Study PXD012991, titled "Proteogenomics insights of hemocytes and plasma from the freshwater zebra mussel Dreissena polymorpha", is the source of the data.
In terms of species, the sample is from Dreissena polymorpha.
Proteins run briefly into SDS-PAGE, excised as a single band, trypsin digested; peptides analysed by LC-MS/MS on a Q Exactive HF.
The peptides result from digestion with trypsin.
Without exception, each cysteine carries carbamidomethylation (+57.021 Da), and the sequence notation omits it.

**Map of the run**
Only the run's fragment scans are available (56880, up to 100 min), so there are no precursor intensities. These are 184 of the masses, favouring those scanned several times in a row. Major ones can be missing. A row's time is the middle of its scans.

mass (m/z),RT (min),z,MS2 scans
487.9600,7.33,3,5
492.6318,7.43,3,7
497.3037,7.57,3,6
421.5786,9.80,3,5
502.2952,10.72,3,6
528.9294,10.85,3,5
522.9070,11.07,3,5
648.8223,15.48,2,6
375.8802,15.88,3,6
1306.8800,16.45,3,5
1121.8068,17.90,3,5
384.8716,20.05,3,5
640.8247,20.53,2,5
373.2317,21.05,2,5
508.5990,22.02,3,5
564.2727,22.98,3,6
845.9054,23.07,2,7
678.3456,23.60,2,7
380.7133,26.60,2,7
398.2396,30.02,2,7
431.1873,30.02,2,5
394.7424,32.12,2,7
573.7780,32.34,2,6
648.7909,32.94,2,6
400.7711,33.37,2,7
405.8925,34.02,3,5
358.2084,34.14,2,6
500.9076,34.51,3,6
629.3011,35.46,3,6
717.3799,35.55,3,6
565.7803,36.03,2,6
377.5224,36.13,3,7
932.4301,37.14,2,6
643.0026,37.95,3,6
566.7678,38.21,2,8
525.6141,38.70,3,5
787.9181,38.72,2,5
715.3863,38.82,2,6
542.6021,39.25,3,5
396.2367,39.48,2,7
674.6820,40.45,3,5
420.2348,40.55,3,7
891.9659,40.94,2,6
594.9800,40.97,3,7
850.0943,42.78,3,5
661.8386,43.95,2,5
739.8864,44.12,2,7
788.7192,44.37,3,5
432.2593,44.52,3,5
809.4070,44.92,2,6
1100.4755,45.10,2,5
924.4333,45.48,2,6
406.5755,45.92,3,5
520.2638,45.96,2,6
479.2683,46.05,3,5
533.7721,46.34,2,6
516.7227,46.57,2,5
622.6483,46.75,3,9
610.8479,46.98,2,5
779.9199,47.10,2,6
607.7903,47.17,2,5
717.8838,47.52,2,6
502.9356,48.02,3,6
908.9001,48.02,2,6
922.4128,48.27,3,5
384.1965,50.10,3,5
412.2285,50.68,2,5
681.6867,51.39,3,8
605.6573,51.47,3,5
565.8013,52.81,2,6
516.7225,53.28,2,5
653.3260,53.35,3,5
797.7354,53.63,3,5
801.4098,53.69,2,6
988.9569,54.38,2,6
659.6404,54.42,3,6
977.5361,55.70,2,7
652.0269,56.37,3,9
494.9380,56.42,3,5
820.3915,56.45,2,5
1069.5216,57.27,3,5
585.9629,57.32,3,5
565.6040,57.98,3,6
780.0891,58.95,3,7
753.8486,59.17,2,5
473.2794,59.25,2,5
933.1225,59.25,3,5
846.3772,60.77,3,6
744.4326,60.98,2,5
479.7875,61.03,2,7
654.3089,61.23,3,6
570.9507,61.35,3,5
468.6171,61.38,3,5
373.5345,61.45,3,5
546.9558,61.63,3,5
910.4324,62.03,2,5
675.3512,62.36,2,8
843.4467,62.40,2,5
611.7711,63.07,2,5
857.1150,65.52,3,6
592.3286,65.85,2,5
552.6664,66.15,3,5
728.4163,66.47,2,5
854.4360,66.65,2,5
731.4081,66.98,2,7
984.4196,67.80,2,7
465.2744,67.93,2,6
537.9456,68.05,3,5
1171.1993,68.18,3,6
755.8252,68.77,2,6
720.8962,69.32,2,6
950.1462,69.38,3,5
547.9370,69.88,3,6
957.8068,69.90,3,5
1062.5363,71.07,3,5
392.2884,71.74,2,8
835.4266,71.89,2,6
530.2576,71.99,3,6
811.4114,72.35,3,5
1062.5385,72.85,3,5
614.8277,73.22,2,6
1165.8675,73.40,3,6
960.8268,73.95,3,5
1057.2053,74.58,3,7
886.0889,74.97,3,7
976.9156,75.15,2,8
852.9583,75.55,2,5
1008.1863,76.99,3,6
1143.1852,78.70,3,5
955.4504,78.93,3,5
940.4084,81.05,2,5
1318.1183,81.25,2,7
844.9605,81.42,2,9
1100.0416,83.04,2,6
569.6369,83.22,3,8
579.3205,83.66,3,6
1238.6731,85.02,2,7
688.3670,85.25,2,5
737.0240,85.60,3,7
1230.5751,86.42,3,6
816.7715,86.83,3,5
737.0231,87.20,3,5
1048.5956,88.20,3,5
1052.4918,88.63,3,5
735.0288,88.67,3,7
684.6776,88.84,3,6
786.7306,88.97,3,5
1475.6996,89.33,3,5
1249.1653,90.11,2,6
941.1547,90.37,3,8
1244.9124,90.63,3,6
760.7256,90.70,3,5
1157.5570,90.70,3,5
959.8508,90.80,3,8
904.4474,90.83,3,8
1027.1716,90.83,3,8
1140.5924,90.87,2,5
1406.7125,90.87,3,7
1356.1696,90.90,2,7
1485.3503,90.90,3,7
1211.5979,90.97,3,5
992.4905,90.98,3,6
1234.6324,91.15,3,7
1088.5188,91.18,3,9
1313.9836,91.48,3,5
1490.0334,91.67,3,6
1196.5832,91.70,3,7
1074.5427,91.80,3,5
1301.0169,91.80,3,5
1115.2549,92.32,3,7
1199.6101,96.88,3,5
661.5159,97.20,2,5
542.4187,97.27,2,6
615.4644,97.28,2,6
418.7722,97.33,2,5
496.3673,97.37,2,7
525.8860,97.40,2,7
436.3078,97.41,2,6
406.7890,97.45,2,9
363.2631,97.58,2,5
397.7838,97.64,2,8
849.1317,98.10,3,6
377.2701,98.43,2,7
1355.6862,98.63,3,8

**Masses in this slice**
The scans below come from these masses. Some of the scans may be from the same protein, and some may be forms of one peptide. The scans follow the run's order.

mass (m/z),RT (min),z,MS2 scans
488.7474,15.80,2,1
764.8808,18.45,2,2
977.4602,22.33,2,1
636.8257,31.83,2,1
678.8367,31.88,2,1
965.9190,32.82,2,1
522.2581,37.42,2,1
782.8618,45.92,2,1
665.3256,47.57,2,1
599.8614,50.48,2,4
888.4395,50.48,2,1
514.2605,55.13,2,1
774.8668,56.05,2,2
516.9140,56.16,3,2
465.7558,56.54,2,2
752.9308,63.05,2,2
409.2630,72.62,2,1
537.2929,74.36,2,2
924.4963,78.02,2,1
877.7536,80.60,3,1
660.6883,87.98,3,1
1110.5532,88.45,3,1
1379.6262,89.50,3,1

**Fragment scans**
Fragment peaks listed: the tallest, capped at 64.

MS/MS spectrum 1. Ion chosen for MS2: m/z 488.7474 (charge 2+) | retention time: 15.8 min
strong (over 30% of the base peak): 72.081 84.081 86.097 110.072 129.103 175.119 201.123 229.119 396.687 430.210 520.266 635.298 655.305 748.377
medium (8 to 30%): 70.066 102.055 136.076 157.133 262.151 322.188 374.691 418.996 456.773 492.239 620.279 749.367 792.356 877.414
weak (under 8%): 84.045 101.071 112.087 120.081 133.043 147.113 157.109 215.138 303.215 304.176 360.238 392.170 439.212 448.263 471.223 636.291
Marked peaks: 147.113 (y1), 303.215 (y2), 360.238 (y3), 520.266 (y4), 635.298 (y5), 748.377 (y6), 374.691 (y6^2), 877.414 (y7), 439.212 (y7^2), 229.119 (b2), 129.103 (y1-18), 430.210 (y7-18^2), 201.123 (a2), 72.081 (Imm-V), 84.045 (Imm-E-18), 84.081 (Imm-K-17), 86.097 (Imm-L/I), 102.055 (Imm-E), 112.087 (Imm-R-17), 133.043 (Imm-C(cam))
First choice: VELDCGRK, very strong

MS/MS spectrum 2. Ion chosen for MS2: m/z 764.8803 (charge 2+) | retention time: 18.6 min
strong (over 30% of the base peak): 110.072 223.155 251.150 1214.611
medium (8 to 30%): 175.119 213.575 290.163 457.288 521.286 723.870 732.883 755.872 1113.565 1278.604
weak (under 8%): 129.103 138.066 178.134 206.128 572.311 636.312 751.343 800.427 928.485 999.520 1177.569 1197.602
Marked peaks: 175.119 (y1), 521.286 (y4), 636.312 (y5), 751.343 (y6), 1177.569 (y10), 1278.604 (y11), 251.150 (b2), 457.288 (y4-64), 572.311 (y5-64), 800.427 (y7-64), 928.485 (y8-64), 999.520 (y9-64), 1113.565 (y10-64), 1214.611 (y11-64), 223.155 (a2), 732.883 (precursor-64^2), 755.872 (precursor-18^2), 110.072 (Imm-H)
First choice: HLTNAQIDDAM(+15.99)KR, very strong

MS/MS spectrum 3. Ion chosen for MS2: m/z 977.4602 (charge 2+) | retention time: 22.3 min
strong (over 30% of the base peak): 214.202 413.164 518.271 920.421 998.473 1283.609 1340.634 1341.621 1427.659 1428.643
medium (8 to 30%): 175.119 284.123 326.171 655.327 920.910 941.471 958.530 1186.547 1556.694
Marked peaks: 175.119 (y1), 518.271 (y6), 655.327 (y7), 941.471 (y11), 998.473 (y12), 1186.547 (y14), 1283.609 (y15), 1340.634 (y16), 1427.659 (y17), 1556.694 (y18), 920.421 (y21^2), 326.171 (b3), 284.123 (internal-PDA), 413.164 (internal-PDAE)
First choice: LPDAESGPSTGGGTAHGGGTAR selected as M+1, very strong

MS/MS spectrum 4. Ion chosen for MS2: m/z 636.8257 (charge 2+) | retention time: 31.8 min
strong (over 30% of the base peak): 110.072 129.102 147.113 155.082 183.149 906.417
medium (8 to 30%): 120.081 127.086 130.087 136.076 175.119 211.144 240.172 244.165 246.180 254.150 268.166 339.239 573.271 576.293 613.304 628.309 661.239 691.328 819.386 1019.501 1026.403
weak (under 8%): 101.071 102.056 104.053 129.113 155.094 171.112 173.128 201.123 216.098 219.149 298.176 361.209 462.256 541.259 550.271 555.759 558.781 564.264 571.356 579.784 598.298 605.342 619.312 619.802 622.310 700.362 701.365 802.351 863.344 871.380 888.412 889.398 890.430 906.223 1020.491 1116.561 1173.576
Marked peaks: 147.113 (y1), 246.180 (y2), 361.209 (y3), 462.256 (y4), 691.328 (y6), 819.386 (y7), 906.417 (y8), 1019.501 (y9), 1116.561 (y10), 558.781 (y10^2), 1173.576 (y11), 254.150 (b3), 130.087 (y1-17), 802.351 (y7-17), 888.412 (y8-18), 889.398 (y8-17), 550.271 (y10-17^2), 129.102 (a2), 628.309 (precursor-17^2), 127.086 (internal-GP-28), 155.082 (internal-GP), 173.128 (internal-IS-28), 183.149 (internal-PI-28), 201.123 (internal-IS), 211.144 (internal-PI), 216.098 (internal-SQ), 268.166 (internal-GPI), 298.176 (internal-PIS), 541.259 (internal-PISQD), 101.071 (Imm-Q)
First choice: VGPISQDNTDVK, very strong

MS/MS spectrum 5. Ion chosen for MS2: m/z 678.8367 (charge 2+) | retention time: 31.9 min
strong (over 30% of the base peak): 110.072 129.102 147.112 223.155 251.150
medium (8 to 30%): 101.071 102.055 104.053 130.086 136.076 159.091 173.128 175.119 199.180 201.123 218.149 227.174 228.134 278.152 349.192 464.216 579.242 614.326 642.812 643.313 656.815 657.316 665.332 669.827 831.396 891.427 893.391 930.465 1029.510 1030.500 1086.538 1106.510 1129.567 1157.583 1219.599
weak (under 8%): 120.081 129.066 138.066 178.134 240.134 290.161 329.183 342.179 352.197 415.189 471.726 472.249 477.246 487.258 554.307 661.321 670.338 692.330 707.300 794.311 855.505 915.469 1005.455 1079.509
Compared with scan 2, this peptide measures about 172.09 Da lighter. Recurring here: that scan's b2. Shifted by that mass: that scan's y4 to 349.192 (y3 here), y5 to 464.216 (y4 here), y6 to 579.242 (y5 here), y11 to 1106.510 (y10 here).
Marked peaks: 147.112 (y1), 278.152 (y2), 349.192 (y3), 464.216 (y4), 579.242 (y5), 692.330 (y6), 891.427 (y8), 1005.455 (y9), 1106.510 (y10), 1219.599 (y11), 251.150 (b2), 352.197 (b3), 665.332 (b6), 1079.509 (b10), 129.102 (y1-18), 130.086 (y1-17), 223.155 (a2), 669.827 (precursor-18^2), 329.183 (internal-LTN), 101.071 (Imm-Q), 104.053 (Imm-M), 110.072 (Imm-H)
First choice: HLTNAQIDDAMK, strong

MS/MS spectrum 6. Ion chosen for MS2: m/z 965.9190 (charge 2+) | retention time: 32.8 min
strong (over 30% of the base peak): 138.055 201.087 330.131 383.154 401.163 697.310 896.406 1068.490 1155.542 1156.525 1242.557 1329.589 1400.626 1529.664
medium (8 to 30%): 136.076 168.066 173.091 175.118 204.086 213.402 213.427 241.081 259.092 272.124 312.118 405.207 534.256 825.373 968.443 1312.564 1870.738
Marked peaks: 175.118 (y1), 405.207 (y3), 534.256 (y4), 697.310 (y5), 825.373 (y6), 896.406 (y7), 1068.490 (y9), 1155.542 (y10), 1242.557 (y11), 1329.589 (y12), 1400.626 (y13), 1529.664 (y14), 201.087 (b2), 272.124 (b3), 401.163 (b4), 1312.564 (y12-17), 383.154 (b4-18), 173.091 (a2), 241.081 (internal-EE-18), 259.092 (internal-EE), 312.118 (internal-AEE-18), 330.131 (internal-AEE), 136.076 (Imm-Y)
First choice: EAAEEASSSTAAQYETER selected as M+1, very strong

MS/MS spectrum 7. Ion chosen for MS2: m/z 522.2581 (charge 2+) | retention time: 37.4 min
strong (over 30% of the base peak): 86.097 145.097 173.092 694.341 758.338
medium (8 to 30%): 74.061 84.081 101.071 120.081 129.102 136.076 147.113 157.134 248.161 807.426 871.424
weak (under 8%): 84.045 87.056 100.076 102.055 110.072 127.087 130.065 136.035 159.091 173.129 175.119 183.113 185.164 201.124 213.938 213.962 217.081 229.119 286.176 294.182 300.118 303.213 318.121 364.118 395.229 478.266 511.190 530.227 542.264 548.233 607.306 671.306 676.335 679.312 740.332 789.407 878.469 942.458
Marked peaks: 147.113 (y1), 248.161 (y2), 395.229 (y3), 542.264 (y4), 671.306 (y5), 758.338 (y6), 871.424 (y7), 942.458 (y8), 173.092 (b2), 286.176 (b3), 129.102 (y1-18), 478.266 (y4-64), 607.306 (y5-64), 694.341 (y6-64), 740.332 (y6-18), 807.426 (y7-64), 74.061 (a1), 145.097 (a2), 173.129 (internal-IS-28), 183.113 (internal-IS-18), 201.124 (internal-IS), 217.081 (internal-SE), 364.118 (internal-SEM(+15.99)), 84.045 (Imm-E-18), 84.081 (Imm-K-17), 86.097 (Imm-L/I), 102.055 (Imm-E), 120.081 (Imm-F)
First choice: TAISEM(+15.99)FTK, very strong

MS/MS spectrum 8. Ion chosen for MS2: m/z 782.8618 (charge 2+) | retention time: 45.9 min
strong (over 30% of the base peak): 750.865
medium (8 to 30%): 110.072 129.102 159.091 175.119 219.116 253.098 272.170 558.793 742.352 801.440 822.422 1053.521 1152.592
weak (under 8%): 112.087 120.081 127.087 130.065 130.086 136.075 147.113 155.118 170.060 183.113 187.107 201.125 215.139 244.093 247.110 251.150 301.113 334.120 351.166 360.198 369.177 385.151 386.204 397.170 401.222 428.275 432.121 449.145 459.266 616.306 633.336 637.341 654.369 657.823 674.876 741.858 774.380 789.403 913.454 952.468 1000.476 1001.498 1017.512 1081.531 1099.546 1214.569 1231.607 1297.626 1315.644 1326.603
Marked peaks: 175.119 (y1), 272.170 (y2), 428.275 (y3), 654.369 (y5), 801.440 (y6), 401.222 (y6^2), 1017.512 (y8), 558.793 (y9^2), 1231.607 (y10), 616.306 (y10^2), 334.120 (b2), 449.145 (b3), 637.341 (y5-17), 913.454 (y7-17), 1000.476 (y8-17), 1099.546 (y9-17), 1214.569 (y10-17), 385.151 (b3-64), 1326.603 (b11-64), 750.865 (precursor-64^2), 112.087 (Imm-R-17), 120.081 (Imm-F), 159.091 (Imm-W)
First choice: WM(+15.99)DVSEFPERPR, very strong

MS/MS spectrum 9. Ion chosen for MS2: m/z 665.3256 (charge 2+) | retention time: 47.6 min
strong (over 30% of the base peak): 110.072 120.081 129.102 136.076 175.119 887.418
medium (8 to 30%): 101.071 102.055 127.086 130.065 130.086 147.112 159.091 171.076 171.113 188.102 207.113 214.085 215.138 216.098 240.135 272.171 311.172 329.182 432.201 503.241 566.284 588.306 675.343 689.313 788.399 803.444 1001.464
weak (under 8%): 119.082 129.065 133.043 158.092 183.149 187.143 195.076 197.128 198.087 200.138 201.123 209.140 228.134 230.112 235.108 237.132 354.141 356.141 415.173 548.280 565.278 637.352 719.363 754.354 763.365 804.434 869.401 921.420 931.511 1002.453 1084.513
Marked peaks: 175.119 (y1), 432.201 (y3), 503.241 (y4), 689.313 (y5), 887.418 (y7), 1001.464 (y8), 216.098 (b2), 329.182 (b3), 158.092 (y1-17), 415.173 (y3-17), 869.401 (y7-18), 198.087 (b2-18), 311.172 (b3-18), 188.102 (a2), 133.043 (Imm-C(cam)), 159.091 (Imm-W)
First choice: NTLNPTWAPCR, very strong

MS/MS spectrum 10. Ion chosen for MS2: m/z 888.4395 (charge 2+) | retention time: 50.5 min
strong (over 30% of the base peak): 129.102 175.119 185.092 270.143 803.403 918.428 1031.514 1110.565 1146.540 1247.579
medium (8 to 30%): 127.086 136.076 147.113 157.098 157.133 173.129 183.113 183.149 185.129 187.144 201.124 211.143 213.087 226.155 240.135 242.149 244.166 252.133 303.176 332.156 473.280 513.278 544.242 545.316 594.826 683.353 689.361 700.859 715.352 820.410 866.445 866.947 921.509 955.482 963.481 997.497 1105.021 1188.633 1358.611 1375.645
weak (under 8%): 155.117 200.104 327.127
Marked peaks: 175.119 (y1), 303.176 (y2), 473.280 (y4), 689.361 (y6), 803.403 (y7), 918.428 (y8), 1031.514 (y9), 1146.540 (y10), 1247.579 (y11), 1375.645 (y12), 201.124 (b2), 1358.611 (y12-17), 183.113 (b2-18), 270.143 (b3-18), 955.482 (b9-18), 173.129 (a2), 242.149 (internal-LQ)
First choice: ISSLQTDLDNSEAVQR, very strong

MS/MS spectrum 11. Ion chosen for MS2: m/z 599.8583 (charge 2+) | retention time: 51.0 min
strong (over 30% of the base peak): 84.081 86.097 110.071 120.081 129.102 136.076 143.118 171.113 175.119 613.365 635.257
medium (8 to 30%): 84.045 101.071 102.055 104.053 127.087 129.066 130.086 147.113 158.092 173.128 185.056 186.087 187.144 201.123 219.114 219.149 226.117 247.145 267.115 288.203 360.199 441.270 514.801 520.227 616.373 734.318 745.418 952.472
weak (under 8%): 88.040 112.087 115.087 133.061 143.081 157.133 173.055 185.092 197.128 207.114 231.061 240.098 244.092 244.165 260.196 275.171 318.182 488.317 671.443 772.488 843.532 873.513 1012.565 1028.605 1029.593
Marked peaks: no ion series assigned
First choice: no peptide assigned

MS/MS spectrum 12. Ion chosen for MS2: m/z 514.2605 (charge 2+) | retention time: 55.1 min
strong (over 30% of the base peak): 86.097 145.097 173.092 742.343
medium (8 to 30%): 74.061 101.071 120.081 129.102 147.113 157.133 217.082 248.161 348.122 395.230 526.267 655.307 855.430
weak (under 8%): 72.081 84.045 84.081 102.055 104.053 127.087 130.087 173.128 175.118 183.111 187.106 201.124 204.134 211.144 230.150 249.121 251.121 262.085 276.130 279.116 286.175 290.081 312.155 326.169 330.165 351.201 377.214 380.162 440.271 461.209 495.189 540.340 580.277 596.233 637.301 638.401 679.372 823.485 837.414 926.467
Compared with scan 7, the neutral mass is about 16.00 Da lighter. Shared peaks include that scan's b2, b3, y1, y2 and y3. Moved by the same mass: that scan's y4 to 526.267, y5 to 655.307, y6 to 742.343, y7 to 855.430, y8 to 926.467.
Marked peaks: 147.113 (y1), 248.161 (y2), 395.230 (y3), 526.267 (y4), 655.307 (y5), 742.343 (y6), 855.430 (y7), 926.467 (y8), 173.092 (b2), 286.175 (b3), 129.102 (y1-18), 130.087 (y1-17), 230.150 (y2-18), 377.214 (y3-18), 637.301 (y5-18), 837.414 (y7-18), 74.061 (a1), 145.097 (a2), 173.128 (internal-IS-28), 183.111 (internal-IS-18), 201.124 (internal-IS), 217.082 (internal-SE), 249.121 (internal-FT), 251.121 (internal-MF-28), 279.116 (internal-MF), 312.155 (internal-ISE-18), 330.165 (internal-ISE), 348.122 (internal-SEM), 380.162 (internal-MFT), 461.209 (internal-ISEM), 495.189 (internal-SEMF), 84.045 (Imm-E-18), 84.081 (Imm-K-17), 86.097 (Imm-L/I), 102.055 (Imm-E), 104.053 (Imm-M), 120.081 (Imm-F)
First choice: TAISEMFTK, very strong

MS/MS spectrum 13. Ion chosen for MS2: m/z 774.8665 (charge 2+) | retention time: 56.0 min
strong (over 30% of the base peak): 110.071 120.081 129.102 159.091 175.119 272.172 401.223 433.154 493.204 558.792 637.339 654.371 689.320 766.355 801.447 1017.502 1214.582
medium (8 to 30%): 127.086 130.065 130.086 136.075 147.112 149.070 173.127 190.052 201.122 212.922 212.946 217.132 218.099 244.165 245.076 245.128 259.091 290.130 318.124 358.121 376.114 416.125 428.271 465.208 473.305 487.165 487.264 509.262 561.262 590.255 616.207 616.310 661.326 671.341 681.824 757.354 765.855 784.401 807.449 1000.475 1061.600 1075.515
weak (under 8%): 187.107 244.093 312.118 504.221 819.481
Against scan 8, the neutral mass is about 15.99 Da lighter. The peaks in common include that scan's y2, y3, y5, y6, y6^2, y8, y9^2 and y10^2. Moved by the same mass: that scan's b2 to 318.124, b3 to 433.154.
Marked peaks: 175.119 (y1), 272.172 (y2), 428.271 (y3), 654.371 (y5), 801.447 (y6), 401.223 (y6^2), 1017.502 (y8), 509.262 (y8^2), 558.792 (y9^2), 616.310 (y10^2), 681.824 (y11^2), 318.124 (b2), 433.154 (b3), 637.339 (y5-17), 784.401 (y6-17), 1000.475 (y8-17), 1214.582 (y10-17), 290.130 (a2), 765.855 (precursor-18^2), 766.355 (precursor-17^2), 187.107 (internal-VS), 217.132 (internal-FP-28), 245.128 (internal-FP), 120.081 (Imm-F), 159.091 (Imm-W)
First choice: WMDVSEFPERPR, very strong

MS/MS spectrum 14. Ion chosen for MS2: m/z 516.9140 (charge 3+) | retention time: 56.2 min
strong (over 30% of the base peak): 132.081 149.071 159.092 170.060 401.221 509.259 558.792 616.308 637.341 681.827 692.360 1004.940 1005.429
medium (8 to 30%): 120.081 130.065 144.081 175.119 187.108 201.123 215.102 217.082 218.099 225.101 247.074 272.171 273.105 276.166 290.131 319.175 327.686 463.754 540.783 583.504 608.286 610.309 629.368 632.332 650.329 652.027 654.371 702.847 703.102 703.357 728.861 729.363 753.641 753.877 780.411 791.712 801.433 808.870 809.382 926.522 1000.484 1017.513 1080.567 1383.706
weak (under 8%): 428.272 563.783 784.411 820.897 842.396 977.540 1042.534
The same neutral mass as scan 13, at another charge and at about the same time. Shared peaks include scan 13's y5, y6, y6^2, y8, y8^2, y9^2, y10^2 and y11^2.
Marked peaks: 175.119 (y1), 272.171 (y2), 428.272 (y3), 654.371 (y5), 327.686 (y5^2), 801.433 (y6), 401.221 (y6^2), 1017.513 (y8), 509.259 (y8^2), 558.792 (y9^2), 616.308 (y10^2), 681.827 (y11^2), 637.341 (y5-17), 319.175 (y5-17^2), 784.411 (y6-17), 1000.484 (y8-17), 290.131 (a2), 187.108 (internal-VS), 215.102 (internal-DV), 217.082 (internal-SE), 247.074 (internal-MD), 120.081 (Imm-F), 159.092 (Imm-W)
First choice: WMDVSEFPERPR, very strong

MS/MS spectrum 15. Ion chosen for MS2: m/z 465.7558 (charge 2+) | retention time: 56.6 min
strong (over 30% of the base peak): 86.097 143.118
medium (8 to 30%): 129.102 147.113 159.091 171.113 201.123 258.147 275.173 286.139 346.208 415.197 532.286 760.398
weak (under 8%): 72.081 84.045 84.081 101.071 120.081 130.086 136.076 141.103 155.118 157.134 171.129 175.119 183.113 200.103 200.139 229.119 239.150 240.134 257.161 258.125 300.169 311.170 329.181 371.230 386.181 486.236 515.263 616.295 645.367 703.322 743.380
Marked peaks: 147.113 (y1), 275.173 (y2), 346.208 (y3), 532.286 (y4), 645.367 (y5), 760.398 (y6), 171.113 (b2), 286.139 (b3), 129.102 (y1-18), 130.086 (y1-17), 257.161 (y2-18), 329.181 (y3-17), 515.263 (y4-17), 143.118 (a2), 258.147 (a3), 200.103 (internal-AQ), 201.123 (internal-LD-28), 229.119 (internal-LD), 258.125 (internal-WA), 300.169 (internal-IW), 386.181 (internal-WAQ), 415.197 (internal-DIW), 486.236 (internal-DIWA), 84.045 (Imm-Q-17), 84.081 (Imm-K-17), 86.097 (Imm-L/I), 101.071 (Imm-Q), 159.091 (Imm-W)
First choice: GLDIWAQK, very strong

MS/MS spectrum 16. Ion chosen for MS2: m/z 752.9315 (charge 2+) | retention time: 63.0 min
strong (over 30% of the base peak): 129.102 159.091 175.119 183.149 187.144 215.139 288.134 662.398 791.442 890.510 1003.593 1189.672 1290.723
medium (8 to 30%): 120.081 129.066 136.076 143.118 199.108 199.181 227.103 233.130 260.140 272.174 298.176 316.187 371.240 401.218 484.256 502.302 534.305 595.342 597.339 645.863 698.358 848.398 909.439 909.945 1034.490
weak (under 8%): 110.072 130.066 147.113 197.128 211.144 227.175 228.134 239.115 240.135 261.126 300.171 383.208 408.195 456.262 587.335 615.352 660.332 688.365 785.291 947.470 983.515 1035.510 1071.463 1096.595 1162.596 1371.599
Marked peaks: 175.119 (y1), 371.240 (y3), 534.305 (y4), 662.398 (y5), 791.442 (y6), 890.510 (y7), 1003.593 (y8), 502.302 (y8^2), 1189.672 (y9), 595.342 (y9^2), 1290.723 (y10), 645.863 (y10^2), 215.139 (b2), 316.187 (b3), 615.352 (b5), 197.128 (b2-18), 298.176 (b3-18), 484.256 (b4-18), 597.339 (b5-18), 187.144 (a2), 260.140 (internal-TW-28), 272.174 (internal-WL-28), 288.134 (internal-TW), 300.171 (internal-WL), 383.208 (internal-LTW-18), 401.218 (internal-LTW), 136.076 (Imm-Y), 159.091 (Imm-W)
First choice: TLTWLVEKYPVR, very strong

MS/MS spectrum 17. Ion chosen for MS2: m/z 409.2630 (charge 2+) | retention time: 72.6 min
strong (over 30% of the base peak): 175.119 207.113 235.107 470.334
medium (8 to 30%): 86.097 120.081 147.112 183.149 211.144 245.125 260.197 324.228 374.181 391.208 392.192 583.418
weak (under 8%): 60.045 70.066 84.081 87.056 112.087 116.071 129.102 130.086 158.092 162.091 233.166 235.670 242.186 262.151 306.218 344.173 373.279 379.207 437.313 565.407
Marked peaks: 147.112 (y1), 260.197 (y2), 373.279 (y3), 470.334 (y4), 235.670 (y4^2), 583.418 (y5), 235.107 (b2), 129.102 (y1-18), 130.086 (y1-17), 242.186 (y2-18), 60.045 (a1), 207.113 (a2), 183.149 (internal-LP-28), 211.144 (internal-LP), 324.228 (internal-LPL), 437.313 (internal-LPLL), 70.066 (Imm-P), 84.081 (Imm-K-17), 86.097 (Imm-L/I), 120.081 (Imm-F)
First choice: SFLPLLK, very strong

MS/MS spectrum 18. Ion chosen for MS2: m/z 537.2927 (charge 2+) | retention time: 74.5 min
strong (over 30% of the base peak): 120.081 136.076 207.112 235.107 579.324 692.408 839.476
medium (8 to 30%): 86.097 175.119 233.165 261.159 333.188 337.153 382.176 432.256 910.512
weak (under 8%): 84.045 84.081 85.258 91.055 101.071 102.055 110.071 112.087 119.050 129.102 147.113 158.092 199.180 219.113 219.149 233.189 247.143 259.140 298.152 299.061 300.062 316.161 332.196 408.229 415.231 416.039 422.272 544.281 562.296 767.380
Marked peaks: 175.119 (y1), 333.188 (y3), 432.256 (y4), 579.324 (y5), 692.408 (y6), 839.476 (y7), 910.512 (y8), 235.107 (b2), 382.176 (b3), 158.092 (y1-17), 259.140 (y2-17), 316.161 (y3-17), 415.231 (y4-17), 562.296 (y5-17), 207.112 (a2), 219.113 (internal-AF), 219.149 (internal-FV-28), 233.165 (internal-FL-28), 247.143 (internal-FV), 261.159 (internal-FL), 332.196 (internal-AFL), 408.229 (internal-FLF), 86.097 (Imm-L/I), 112.087 (Imm-R-17), 120.081 (Imm-F), 136.076 (Imm-Y)
First choice: YAFLFVGTR, very strong

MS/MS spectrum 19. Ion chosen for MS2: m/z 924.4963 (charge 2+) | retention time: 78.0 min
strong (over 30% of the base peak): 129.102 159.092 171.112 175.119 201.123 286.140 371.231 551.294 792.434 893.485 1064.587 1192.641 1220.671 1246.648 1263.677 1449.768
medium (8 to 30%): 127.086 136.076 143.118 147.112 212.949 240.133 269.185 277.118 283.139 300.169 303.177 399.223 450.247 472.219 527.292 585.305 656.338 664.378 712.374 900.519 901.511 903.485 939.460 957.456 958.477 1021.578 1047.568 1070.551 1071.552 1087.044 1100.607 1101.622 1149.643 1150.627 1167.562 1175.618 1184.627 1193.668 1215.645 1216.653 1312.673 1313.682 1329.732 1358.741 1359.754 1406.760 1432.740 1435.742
Against scan 15, the neutral mass is about 917.48 Da heavier. The peaks in common include that scan's b2 and b3. Moved by the same mass: that scan's y1 to 1064.587 (y8 here), y2 to 1192.641 (y9 here), y3 to 1263.677 (y10 here), y4 to 1449.768 (y11 here).
Marked peaks: 175.119 (y1), 303.177 (y2), 450.247 (y3), 551.294 (y4), 664.378 (y5), 792.434 (y6), 893.485 (y7), 1064.587 (y8), 1192.641 (y9), 1263.677 (y10), 1449.768 (y11), 171.112 (b2), 286.140 (b3), 399.223 (b4), 585.305 (b5), 656.338 (b6), 1047.568 (y8-17), 1175.618 (y9-17), 1246.648 (y10-17), 1432.740 (y11-17), 1167.562 (b10-17), 143.118 (a2), 371.231 (a4), 300.169 (internal-IW), 159.092 (Imm-W)
First choice: GLDIWAQK(+43.01)TQLTFQR, strong

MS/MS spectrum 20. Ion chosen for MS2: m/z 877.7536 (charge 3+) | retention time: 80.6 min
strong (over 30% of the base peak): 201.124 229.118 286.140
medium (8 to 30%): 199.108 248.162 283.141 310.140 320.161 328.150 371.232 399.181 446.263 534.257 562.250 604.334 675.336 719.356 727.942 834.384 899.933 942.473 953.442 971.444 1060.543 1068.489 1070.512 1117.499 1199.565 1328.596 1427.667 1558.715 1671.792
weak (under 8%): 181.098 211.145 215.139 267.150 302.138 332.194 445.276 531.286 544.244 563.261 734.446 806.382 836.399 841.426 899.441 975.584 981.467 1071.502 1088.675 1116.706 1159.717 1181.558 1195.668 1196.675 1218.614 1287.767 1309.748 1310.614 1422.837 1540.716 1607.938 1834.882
Marked peaks: 248.162 (y2), 446.263 (y4), 604.334 (y6), 719.356 (y7), 834.384 (y8), 971.444 (y9), 1070.512 (y10), 1199.565 (y11), 1328.596 (y12), 1427.667 (y13), 1558.715 (y14), 1671.792 (y15), 836.399 (y15^2), 953.442 (y17^2), 1068.489 (y19^2), 229.118 (b2), 286.140 (b3), 899.441 (b16^2), 1181.558 (y11-18), 201.124 (a2), 181.098 (internal-PT-18), 199.108 (internal-PT), 211.145 (internal-LP), 302.138 (internal-TEA), 310.140 (internal-PTE-18), 328.150 (internal-PTE), 562.250 (internal-PTEAY), 675.336 (internal-PTEAYI)
First choice: DLGLPTEAYIMVEEVHDDGTPTTK, very strong

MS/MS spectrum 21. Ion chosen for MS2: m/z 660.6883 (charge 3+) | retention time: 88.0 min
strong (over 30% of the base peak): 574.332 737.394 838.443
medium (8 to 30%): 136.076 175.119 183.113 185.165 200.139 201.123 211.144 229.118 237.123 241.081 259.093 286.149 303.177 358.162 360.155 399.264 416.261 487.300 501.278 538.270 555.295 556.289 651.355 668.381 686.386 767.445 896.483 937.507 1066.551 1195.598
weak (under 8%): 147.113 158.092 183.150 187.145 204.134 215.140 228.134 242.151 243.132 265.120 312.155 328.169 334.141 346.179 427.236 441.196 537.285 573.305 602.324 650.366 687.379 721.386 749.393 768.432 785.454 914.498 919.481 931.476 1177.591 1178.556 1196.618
Marked peaks: 175.119 (y1), 303.177 (y2), 416.261 (y3), 487.300 (y4), 574.332 (y5), 737.394 (y6), 838.443 (y7), 937.507 (y8), 1066.551 (y9), 1195.598 (y10), 228.134 (b2), 573.305 (b5), 686.386 (b6), 785.454 (b7), 914.498 (b8), 158.092 (y1-17), 286.149 (y2-17), 1177.591 (y10-18), 1178.556 (y10-17), 555.295 (b5-18), 668.381 (b6-18), 767.445 (b7-18), 768.432 (b7-17), 896.483 (b8-18), 200.139 (a2), 183.113 (internal-VT-18), 187.145 (internal-LT-28), 201.123 (internal-VT), 215.140 (internal-LT), 229.118 (internal-VE), 237.123 (internal-TY-28), 241.081 (internal-EE-18), 242.151 (internal-LQ), 259.093 (internal-EE), 265.120 (internal-TY), 328.169 (internal-MLT-18), 346.179 (internal-MLT), 358.162 (internal-VEE), 136.076 (Imm-Y)
First choice: QVMLTLVEEVTYSALQR, very strong

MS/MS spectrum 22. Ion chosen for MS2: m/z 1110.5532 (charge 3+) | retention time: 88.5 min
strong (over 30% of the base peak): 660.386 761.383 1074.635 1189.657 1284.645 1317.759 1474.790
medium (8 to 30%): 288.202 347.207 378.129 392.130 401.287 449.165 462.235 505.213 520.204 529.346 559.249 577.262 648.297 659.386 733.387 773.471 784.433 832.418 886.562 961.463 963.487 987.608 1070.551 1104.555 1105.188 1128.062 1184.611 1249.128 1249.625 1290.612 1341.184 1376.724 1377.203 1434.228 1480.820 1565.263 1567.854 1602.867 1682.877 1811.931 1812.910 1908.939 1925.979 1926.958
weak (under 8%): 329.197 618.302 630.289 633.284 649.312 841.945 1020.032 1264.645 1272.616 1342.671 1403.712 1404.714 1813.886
Marked peaks: no ion series assigned
First choice: unknown
Several fragments fit a peptide of similar m/z: MMELLKPLSEVISGIQEFR/2 at m/z 1110.59, with 392.130 (b3), 505.213 (b4), 618.302 (b5), 1264.645 (y11), 1474.790 (y13)

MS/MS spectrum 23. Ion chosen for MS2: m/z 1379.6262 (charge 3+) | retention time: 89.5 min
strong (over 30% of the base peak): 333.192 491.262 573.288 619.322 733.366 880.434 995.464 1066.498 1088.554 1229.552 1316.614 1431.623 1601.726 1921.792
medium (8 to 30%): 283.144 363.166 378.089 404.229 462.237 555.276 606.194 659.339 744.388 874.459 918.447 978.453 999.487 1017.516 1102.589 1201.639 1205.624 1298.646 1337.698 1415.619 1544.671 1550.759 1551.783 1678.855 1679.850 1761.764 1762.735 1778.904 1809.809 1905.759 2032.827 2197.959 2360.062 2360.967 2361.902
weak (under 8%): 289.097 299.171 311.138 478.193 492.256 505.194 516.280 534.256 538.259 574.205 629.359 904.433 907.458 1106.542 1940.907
Marked peaks: 333.192 (y2), 404.229 (y3), 491.262 (y4), 619.322 (y6), 733.366 (y7), 880.434 (y8), 995.464 (y9), 1066.498 (y10), 1229.552 (y11), 1316.614 (y12), 1431.623 (y13), 1544.671 (y14), 1601.726 (y15), 1761.764 (y16), 1921.792 (y17), 573.288 (b5), 904.433 (b8), 1017.516 (b9), 1088.554 (b10), 1201.639 (b11), 1550.759 (b14), 1678.855 (b15), 2032.827 (y18-17), 555.276 (b5-18), 1298.646 (b12-18), 283.144 (internal-YF-28), 289.097 (internal-QC), 299.171 (internal-AQV), 311.138 (internal-YF), 363.166 (internal-YAQ), 378.089 (internal-CCG), 462.237 (internal-YAQV), 478.193 (internal-DYAQ), 516.280 (internal-PFSLA), 1679.850 (b15+i)
First choice: VDTKEPFSLALDYAQVYFQCCGIDSYADFNGASAWK, very strong

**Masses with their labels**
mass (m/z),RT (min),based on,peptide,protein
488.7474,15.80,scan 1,VELDCGRK,Tetraspanin (A0A9D3Z1G9)
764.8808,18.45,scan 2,HLTNAQIDDAM(+15.99)KR,Peptidase metallopeptidase domain-containing protein (A0A9D4CDF6)
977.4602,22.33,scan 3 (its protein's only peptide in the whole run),LPDAESGPSTGGGTAHGGGTAR selected as M+1,JmjC domain-containing protein (A0A9D4QP36) (rests on one peptide)
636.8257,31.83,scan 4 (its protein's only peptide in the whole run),VGPISQDNTDVK,Uncharacterized protein (A0A9D4ICK6) (rests on one peptide)
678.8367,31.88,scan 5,HLTNAQIDDAMK,Peptidase metallopeptidase domain-containing protein (A0A9D4CDF6)
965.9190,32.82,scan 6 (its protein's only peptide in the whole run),EAAEEASSSTAAQYETER selected as M+1,Rab GTPase-binding effector protein 1 (A0A9D4N9A3) (rests on one peptide)
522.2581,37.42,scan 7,TAISEM(+15.99)FTK,Peptidase metallopeptidase domain-containing protein (A0A9D4CDF6)
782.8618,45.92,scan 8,WM(+15.99)DVSEFPERPR,Peptidase metallopeptidase domain-containing protein (A0A9D4CDF6)
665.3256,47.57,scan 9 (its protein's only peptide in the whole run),NTLNPTWAPCR,Copine-3 (A0A9D4MSX1) (rests on one peptide)
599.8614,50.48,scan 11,unlabelled,-
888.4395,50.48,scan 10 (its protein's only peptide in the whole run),ISSLQTDLDNSEAVQR,Rab GTPase-binding effector protein 1 (A0A9D4N9A3) (rests on one peptide)
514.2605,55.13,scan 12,TAISEMFTK,Peptidase metallopeptidase domain-containing protein (A0A9D4CDF6)
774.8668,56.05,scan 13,WMDVSEFPERPR,Peptidase metallopeptidase domain-containing protein (A0A9D4CDF6)
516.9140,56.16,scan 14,WMDVSEFPERPR,Peptidase metallopeptidase domain-containing protein (A0A9D4CDF6)
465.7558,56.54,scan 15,GLDIWAQK,Peptidase metallopeptidase domain-containing protein (A0A9D4CDF6)
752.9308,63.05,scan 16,TLTWLVEKYPVR,Peptidase metallopeptidase domain-containing protein (A0A9D4CDF6)
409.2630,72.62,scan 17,SFLPLLK,C-factor (A0A9D4MRM7)
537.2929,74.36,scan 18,YAFLFVGTR,Peptidase metallopeptidase domain-containing protein (A0A9D4CDF6)
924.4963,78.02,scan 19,GLDIWAQK(+43.01)TQLTFQR,Peptidase metallopeptidase domain-containing protein (A0A9D4CDF6)
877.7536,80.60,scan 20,DLGLPTEAYIMVEEVHDDGTPTTK,26S proteasome non-ATPase regulatory subunit 7 (A0A9D4DWX2)
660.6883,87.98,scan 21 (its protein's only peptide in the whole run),QVMLTLVEEVTYSALQR,ubiquitinyl hydrolase 1 (A0A9D4M6L6) (rests on one peptide)
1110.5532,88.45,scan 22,unlabelled,-
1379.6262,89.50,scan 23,VDTKEPFSLALDYAQVYFQCCGIDSYADFNGASAWK,Tetraspanin (A0A9D3Z1G9)

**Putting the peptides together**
- Scans 1 and 23: 2 peptides of Tetraspanin (DPMN_069621, A0A9D3Z1G9). These scans cover residues 2-9 and 143-178 of its 280 residues.
- Scans 2, 5, 7, 8, 12, 13, 14, 15, 16, 18 and 19: 8 peptides of Peptidase metallopeptidase domain-containing protein (DPMN_064345, A0A9D4CDF6). These scans cover residues 131-142, 145-172, 355-363, 389-397 and 418-429 of its 533 residues.
- Scans 6 and 10: 2 peptides of Rab GTPase-binding effector protein 1 (DPMN_015510, A0A9D4N9A3). These scans cover residues 121-138 and 860-875 of its 977 residues.